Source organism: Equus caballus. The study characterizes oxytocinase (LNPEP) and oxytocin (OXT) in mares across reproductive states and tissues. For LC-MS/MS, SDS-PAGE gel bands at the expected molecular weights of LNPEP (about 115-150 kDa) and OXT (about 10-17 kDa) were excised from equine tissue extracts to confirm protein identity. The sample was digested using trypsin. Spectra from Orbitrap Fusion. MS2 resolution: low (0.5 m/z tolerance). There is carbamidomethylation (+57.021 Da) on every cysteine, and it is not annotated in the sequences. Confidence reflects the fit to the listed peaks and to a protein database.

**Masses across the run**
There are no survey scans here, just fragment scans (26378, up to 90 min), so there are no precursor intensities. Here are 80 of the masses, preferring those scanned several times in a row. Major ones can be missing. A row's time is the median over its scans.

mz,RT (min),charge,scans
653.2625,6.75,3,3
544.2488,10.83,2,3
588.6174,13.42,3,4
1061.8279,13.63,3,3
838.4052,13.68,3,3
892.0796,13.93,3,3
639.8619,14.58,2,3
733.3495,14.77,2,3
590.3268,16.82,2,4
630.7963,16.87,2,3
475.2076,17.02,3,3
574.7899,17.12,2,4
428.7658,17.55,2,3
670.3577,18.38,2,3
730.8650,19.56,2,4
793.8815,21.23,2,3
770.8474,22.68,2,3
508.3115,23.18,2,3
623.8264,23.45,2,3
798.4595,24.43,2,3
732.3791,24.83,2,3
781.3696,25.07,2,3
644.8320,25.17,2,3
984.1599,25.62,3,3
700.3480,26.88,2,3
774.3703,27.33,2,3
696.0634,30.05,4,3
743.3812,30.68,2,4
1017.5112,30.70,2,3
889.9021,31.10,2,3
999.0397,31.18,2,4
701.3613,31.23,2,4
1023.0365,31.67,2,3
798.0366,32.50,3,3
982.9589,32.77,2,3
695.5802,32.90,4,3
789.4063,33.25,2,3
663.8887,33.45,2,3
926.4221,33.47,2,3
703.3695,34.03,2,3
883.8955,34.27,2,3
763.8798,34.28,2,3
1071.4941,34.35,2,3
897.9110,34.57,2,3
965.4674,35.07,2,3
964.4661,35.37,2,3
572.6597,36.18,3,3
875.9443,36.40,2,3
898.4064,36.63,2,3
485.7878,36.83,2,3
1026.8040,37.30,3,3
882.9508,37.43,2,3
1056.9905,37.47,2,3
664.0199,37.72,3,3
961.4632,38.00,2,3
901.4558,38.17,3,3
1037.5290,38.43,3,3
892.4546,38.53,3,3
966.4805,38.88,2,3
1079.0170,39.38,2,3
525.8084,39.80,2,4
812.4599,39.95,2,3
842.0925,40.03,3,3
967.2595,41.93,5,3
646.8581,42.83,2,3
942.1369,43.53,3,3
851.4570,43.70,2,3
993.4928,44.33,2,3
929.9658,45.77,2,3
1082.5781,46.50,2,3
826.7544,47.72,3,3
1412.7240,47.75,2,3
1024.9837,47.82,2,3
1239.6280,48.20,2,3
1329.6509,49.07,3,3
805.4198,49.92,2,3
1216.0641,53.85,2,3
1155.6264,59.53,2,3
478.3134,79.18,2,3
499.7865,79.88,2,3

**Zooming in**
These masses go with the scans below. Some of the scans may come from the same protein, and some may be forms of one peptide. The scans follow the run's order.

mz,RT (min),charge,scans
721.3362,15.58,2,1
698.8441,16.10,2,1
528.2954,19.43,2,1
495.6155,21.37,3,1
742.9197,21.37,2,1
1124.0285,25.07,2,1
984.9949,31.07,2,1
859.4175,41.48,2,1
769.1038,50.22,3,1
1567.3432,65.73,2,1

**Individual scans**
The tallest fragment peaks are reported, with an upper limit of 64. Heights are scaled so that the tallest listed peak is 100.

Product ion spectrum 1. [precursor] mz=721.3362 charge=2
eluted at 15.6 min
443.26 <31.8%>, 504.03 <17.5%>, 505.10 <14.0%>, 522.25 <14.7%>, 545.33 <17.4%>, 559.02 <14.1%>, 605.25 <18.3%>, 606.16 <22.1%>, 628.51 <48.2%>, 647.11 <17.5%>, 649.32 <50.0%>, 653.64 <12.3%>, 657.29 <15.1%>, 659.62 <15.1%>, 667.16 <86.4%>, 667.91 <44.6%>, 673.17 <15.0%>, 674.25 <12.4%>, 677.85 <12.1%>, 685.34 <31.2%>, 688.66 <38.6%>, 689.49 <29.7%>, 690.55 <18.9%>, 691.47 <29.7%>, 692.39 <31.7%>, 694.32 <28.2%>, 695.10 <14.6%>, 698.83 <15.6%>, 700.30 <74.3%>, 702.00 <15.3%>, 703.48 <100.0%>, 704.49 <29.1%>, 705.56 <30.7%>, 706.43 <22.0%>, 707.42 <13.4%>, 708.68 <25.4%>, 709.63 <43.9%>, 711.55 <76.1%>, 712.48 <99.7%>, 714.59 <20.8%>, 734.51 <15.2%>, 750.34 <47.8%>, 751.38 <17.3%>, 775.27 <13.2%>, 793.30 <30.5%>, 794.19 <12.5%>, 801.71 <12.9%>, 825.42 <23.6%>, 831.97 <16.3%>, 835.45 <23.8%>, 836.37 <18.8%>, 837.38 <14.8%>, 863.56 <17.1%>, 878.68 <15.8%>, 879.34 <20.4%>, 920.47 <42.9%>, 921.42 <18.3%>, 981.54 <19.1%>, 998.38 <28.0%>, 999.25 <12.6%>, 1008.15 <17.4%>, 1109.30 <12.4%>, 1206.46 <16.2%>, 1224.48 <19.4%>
Sequence: DAM(+15.99)STGLTGAM(+15.99)GVAK (confidence 0.99)
Peak labels:
712.48 → precursor-H2O++
649.32 → y7
628.51 → y13++
750.34 → y8
920.47 → y10
692.39 → b7
793.30 → b8
1224.48 → b13
751.38 → y8 isotope
863.56 → y9
1206.46 → b13-H2O
522.25 → b5
775.27 → b8-H2O
794.19 → b8 isotope

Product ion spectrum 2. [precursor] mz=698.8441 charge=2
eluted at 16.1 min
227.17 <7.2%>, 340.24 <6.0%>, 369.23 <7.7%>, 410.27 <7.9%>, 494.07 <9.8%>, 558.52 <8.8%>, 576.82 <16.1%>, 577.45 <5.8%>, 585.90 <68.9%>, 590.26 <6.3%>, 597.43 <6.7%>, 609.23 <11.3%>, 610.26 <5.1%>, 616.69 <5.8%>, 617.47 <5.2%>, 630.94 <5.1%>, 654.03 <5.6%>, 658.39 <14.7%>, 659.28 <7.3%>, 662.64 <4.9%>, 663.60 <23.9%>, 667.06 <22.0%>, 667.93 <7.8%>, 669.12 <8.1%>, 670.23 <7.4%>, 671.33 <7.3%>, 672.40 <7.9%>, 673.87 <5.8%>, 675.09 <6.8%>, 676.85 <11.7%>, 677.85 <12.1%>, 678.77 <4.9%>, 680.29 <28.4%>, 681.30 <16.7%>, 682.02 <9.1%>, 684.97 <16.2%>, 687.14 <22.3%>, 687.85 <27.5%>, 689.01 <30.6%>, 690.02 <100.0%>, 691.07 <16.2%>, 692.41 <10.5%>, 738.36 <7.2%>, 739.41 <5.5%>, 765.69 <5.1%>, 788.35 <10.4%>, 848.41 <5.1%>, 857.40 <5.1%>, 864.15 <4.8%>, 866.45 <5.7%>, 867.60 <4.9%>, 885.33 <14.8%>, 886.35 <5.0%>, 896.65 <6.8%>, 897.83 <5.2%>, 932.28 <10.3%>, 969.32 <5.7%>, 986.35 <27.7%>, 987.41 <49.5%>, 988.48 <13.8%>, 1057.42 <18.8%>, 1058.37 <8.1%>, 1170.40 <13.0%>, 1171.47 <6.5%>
Sequence: LILATM(+15.99)ESM(+15.99)NGGK (confidence 0.99)
Peak labels:
690.02 → precursor-H2O++
585.90 → y11++
986.35 → y9
1057.42 → y10
576.82 → y11-H2O++
885.33 → y8
1170.40 → y11
609.23 → y6
788.35 → b7
1058.37 → y10 isotope
738.36 → y7
227.17 → b2
1171.47 → y11 isotope
340.24 → b3
969.32 → y9-NH3
857.40 → b8-H2O
610.26 → y6 isotope
886.35 → y8 isotope

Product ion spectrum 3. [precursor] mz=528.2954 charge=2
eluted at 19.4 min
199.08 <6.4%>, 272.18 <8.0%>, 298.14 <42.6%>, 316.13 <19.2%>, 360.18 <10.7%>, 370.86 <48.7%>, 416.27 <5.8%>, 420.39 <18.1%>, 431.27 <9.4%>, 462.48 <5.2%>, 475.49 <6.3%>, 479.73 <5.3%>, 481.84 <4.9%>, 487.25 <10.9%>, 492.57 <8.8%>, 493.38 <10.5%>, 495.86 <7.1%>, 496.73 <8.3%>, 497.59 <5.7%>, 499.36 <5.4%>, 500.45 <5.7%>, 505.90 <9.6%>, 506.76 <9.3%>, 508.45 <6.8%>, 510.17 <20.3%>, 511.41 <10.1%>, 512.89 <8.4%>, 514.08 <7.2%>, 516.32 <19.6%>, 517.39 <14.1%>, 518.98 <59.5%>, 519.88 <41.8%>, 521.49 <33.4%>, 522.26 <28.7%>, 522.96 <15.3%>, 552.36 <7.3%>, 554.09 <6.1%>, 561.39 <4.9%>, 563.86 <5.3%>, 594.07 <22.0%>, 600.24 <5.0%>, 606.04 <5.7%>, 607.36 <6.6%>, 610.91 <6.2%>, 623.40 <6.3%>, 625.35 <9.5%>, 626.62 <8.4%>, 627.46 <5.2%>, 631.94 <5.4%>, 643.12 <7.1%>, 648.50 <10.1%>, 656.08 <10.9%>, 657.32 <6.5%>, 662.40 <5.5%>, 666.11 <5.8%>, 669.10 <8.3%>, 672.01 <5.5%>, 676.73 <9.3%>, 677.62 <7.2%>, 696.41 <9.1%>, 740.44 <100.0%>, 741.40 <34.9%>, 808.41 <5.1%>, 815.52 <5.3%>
Sequence: DTVPLVAGGAR (confidence 0.99)
Peak labels:
740.44 → y8
518.98 → precursor-H2O++
370.86 → y8++
298.14 → b3-H2O
741.40 → y8 isotope
316.13 → b3
420.39 → y9++
360.18 → y4
625.35 → b6
431.27 → y5
696.41 → b7
607.36 → b6-H2O
199.08 → b2-H2O

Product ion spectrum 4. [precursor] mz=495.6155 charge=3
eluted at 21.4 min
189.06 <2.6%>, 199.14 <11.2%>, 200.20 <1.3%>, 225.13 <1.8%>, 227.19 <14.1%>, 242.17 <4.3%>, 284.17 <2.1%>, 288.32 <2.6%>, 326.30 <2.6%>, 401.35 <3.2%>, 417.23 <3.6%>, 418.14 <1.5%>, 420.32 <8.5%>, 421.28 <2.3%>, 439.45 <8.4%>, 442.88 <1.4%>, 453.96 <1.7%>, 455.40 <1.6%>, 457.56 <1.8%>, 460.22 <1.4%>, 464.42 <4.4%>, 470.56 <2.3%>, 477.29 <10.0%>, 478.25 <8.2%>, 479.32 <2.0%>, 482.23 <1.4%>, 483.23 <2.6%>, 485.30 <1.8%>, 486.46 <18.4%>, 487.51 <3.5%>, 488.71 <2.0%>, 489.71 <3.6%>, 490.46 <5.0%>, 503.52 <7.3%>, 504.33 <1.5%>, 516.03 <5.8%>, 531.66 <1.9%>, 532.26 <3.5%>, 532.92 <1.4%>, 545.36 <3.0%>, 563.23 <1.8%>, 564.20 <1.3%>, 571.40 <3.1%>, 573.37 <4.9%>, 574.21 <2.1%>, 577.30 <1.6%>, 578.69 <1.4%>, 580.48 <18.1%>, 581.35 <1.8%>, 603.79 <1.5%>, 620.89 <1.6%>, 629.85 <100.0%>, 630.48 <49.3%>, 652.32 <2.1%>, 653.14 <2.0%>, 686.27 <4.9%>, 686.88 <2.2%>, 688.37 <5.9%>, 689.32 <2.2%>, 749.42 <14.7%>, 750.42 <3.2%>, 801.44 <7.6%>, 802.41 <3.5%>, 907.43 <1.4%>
Sequence: LLVEEKEVQEIR (confidence 0.99)
Peak labels:
629.85 → y10++
580.48 → y9++
227.19 → b2
199.14 → a2
420.32 → y10+++
516.03 → y8++
417.23 → y3
545.36 → y4
288.32 → y2
326.30 → b3

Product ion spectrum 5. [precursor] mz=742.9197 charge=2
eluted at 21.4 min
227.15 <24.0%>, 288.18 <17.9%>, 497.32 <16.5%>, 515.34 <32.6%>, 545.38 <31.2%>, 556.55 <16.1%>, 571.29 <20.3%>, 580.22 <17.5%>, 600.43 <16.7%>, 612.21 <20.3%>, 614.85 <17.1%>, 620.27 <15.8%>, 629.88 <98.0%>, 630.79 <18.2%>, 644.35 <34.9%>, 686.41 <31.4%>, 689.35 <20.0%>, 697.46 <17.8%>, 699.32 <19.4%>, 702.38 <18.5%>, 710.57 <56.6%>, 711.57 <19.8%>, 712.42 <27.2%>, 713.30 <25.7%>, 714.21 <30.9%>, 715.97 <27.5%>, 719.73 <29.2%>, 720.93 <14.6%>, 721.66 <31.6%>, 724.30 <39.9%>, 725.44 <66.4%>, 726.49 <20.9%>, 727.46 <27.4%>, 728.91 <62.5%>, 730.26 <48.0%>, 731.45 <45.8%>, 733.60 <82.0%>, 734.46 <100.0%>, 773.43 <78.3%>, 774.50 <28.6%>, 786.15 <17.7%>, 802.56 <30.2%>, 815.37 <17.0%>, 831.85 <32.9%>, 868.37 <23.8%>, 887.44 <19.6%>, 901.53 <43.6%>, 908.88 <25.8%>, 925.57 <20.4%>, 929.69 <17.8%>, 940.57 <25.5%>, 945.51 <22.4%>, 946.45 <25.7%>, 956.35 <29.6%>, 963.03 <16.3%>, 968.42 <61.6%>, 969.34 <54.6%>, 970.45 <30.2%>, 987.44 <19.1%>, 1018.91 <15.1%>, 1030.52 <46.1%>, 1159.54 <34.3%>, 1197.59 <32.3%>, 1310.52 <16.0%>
Same neutral mass as scan 4, at another charge and at about the same time. Recurring here: that scan's b2, y2, y4, y9++ and y10++.
Sequence: LLVEEKEVQEIR (confidence 0.99)
Peak labels:
629.88 → y10++
733.60 → precursor-H2O++
773.43 → y6
1030.52 → y8
901.53 → y7
644.35 → y5
1159.54 → y9
1197.59 → b10
686.41 → y11++
545.38 → y4
774.50 → y6 isotope
712.42 → b6
940.57 → b8
227.15 → b2
288.18 → y2
580.22 → y9++

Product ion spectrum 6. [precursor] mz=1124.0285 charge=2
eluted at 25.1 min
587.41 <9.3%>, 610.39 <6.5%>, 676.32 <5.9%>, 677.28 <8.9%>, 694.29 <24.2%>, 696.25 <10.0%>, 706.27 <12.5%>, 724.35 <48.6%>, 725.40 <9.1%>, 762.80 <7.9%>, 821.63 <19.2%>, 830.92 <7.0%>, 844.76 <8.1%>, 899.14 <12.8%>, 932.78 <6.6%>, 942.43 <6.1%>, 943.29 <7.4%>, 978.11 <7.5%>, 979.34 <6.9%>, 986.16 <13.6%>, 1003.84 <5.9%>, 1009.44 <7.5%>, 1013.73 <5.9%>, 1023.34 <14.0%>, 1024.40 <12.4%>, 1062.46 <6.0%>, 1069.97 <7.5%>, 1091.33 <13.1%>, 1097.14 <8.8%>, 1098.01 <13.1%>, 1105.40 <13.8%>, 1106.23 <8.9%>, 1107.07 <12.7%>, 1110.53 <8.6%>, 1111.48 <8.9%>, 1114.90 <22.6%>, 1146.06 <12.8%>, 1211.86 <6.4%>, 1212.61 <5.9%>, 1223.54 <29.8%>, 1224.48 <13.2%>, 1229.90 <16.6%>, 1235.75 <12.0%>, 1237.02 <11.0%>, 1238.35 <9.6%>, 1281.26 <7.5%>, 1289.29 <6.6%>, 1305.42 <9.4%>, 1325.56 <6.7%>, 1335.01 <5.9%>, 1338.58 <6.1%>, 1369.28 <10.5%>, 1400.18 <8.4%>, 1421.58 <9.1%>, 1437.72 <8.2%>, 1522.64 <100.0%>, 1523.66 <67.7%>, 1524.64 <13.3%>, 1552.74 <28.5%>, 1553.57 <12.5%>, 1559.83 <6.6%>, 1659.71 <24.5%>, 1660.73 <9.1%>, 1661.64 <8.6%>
Sequence: unassigned

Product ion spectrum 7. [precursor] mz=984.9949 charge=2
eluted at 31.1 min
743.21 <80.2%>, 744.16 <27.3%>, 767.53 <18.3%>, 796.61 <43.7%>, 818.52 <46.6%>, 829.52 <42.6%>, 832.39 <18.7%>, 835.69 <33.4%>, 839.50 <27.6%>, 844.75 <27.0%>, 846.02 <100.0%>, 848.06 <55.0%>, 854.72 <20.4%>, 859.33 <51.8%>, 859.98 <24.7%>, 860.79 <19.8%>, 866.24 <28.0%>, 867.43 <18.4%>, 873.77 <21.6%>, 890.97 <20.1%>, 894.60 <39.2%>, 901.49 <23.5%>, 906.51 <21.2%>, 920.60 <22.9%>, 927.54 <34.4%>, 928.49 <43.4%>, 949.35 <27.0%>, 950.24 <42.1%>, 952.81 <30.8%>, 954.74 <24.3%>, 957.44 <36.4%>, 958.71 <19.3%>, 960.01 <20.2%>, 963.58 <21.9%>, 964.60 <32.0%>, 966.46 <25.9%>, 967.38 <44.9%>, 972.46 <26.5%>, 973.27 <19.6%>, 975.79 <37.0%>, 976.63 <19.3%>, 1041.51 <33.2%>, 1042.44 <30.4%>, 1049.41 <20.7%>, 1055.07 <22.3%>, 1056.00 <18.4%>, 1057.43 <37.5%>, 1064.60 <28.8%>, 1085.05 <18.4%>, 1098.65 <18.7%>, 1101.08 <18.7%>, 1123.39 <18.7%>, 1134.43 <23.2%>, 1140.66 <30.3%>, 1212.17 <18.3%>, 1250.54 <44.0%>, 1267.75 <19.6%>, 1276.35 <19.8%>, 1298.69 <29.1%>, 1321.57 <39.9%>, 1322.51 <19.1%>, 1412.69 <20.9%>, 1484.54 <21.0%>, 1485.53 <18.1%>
Sequence: DKQLYAWNDGNQIIYK (confidence 0.90)
Peak labels:
1250.54 → y10
950.24 → y8
1321.57 → y11
975.79 → precursor-H2O++
927.54 → y15++
1064.60 → y9
1134.43 → b9
1484.54 → y12
1322.51 → y11 isotope
1485.53 → y12 isotope

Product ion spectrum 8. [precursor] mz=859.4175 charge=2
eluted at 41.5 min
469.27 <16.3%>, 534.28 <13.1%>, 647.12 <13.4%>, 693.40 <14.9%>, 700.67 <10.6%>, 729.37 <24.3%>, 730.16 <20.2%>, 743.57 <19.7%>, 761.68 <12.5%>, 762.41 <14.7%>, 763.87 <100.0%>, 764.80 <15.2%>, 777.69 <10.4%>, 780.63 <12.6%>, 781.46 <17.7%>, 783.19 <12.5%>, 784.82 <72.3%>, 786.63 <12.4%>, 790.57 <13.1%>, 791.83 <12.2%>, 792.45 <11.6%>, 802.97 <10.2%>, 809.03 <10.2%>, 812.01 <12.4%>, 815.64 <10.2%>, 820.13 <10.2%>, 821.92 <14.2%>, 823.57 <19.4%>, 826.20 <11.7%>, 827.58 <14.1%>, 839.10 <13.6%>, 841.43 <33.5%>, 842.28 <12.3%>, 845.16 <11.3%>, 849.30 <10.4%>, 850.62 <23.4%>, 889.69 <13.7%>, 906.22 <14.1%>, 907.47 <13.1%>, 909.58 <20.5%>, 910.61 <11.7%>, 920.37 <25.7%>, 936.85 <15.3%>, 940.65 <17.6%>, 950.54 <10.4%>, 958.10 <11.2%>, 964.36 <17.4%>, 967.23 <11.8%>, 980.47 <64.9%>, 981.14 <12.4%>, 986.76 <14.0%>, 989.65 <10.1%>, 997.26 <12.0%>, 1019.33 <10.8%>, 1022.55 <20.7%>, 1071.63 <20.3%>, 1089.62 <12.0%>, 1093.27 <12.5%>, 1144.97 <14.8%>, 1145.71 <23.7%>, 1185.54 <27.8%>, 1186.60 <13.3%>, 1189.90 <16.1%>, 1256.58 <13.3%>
Sequence: LFSNAYLM(+15.99)DLGGCLK (confidence 0.99)
Peak labels:
1185.54 → y10
850.62 → precursor-H2O++
1022.55 → y9
909.58 → y8
1071.63 → b9
762.41 → y7
1256.58 → y11
1186.60 → y10 isotope
534.28 → y5
910.61 → y8 isotope
792.45 → b7-NH3
802.97 → y14++

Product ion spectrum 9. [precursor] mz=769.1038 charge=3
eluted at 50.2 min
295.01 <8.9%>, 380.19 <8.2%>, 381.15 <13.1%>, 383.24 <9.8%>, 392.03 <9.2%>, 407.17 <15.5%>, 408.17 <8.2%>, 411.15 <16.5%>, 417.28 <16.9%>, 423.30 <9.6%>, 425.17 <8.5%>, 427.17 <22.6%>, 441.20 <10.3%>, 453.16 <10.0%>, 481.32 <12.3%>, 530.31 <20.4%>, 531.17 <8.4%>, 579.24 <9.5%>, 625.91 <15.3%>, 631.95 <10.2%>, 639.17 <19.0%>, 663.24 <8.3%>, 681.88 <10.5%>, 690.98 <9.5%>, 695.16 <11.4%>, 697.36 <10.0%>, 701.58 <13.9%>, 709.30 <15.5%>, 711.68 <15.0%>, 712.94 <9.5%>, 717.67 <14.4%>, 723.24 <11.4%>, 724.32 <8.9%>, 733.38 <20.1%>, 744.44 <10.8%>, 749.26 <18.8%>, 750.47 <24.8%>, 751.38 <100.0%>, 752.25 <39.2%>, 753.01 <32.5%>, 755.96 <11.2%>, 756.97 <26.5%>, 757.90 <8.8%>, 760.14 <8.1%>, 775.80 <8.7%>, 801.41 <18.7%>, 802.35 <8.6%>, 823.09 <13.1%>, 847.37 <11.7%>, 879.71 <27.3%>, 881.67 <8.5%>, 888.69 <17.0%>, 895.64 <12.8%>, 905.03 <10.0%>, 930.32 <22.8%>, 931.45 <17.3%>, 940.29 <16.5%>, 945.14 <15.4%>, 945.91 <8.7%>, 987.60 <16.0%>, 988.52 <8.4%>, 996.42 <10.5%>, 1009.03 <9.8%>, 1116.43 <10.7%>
Sequence: NAQIAQSPVLLLGGAAGTLLQNR (confidence 0.90)
Peak labels:
427.17 → b4
530.31 → y4
801.41 → y7
888.69 → b19++
417.28 → y3
940.29 → y19++
945.14 → b20++
717.67 → b15++
823.09 → b18-H2O++
744.44 → y6
681.88 → b14++
1009.03 → b21++
802.35 → y7 isotope
531.17 → y4 isotope

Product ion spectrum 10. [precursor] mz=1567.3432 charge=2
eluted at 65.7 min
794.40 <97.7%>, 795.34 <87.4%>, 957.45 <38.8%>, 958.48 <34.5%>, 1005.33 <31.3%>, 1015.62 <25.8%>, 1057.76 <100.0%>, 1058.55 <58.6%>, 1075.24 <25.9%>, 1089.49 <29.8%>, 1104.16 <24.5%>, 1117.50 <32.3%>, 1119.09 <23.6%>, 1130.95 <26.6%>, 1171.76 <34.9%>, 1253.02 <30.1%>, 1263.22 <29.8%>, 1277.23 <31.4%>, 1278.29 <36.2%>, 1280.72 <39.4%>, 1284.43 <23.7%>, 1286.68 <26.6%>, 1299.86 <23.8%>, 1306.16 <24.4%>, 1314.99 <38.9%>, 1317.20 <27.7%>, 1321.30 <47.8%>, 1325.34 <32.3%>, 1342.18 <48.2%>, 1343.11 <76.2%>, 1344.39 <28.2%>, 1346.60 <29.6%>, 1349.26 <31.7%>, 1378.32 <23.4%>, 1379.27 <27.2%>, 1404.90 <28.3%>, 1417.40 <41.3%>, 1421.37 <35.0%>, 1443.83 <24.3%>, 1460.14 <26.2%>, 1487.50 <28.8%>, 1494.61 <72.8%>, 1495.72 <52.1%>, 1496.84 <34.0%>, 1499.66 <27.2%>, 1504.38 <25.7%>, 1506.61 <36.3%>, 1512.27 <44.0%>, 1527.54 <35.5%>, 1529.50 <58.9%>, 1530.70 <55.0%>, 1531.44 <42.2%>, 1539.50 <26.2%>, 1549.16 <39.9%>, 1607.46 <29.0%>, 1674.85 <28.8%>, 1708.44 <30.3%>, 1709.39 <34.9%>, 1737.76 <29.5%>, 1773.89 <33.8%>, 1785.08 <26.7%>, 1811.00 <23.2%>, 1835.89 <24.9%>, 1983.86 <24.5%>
Sequence: LAAQSCALSLVRQLYHLEVIEAYSGLTK (confidence 0.55)
Peak labels:
1674.85 → b15
1015.62 → b10
1443.83 → b26++

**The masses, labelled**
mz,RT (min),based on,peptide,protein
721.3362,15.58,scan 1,DAM(+15.99)STGLTGAM(+15.99)GVAK,PLIN4
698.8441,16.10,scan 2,LILATM(+15.99)ESM(+15.99)NGGK,ALDH1A1
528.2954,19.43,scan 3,DTVPLVAGGAR,PCK2
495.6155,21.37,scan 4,LLVEEKEVQEIR,HSD3B
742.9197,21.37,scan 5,LLVEEKEVQEIR,HSD3B
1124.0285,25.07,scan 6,unassigned,-
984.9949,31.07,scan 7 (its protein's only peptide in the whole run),DKQLYAWNDGNQIIYK,OLFML1 (rests on one peptide)
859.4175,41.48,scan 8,LFSNAYLM(+15.99)DLGGCLK,ALDH1A1
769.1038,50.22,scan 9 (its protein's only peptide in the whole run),NAQIAQSPVLLLGGAAGTLLQNR,ILVBL (rests on one peptide)
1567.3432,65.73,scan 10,LAAQSCALSLVRQLYHLEVIEAYSGLTK (uncertain),-

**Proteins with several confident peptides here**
- Scans 2 and 8: 2 peptides of Aldehyde dehydrogenase 1A1 (ALDH1A1, P15437). These scans cover residues 101-128 of its 501 residues.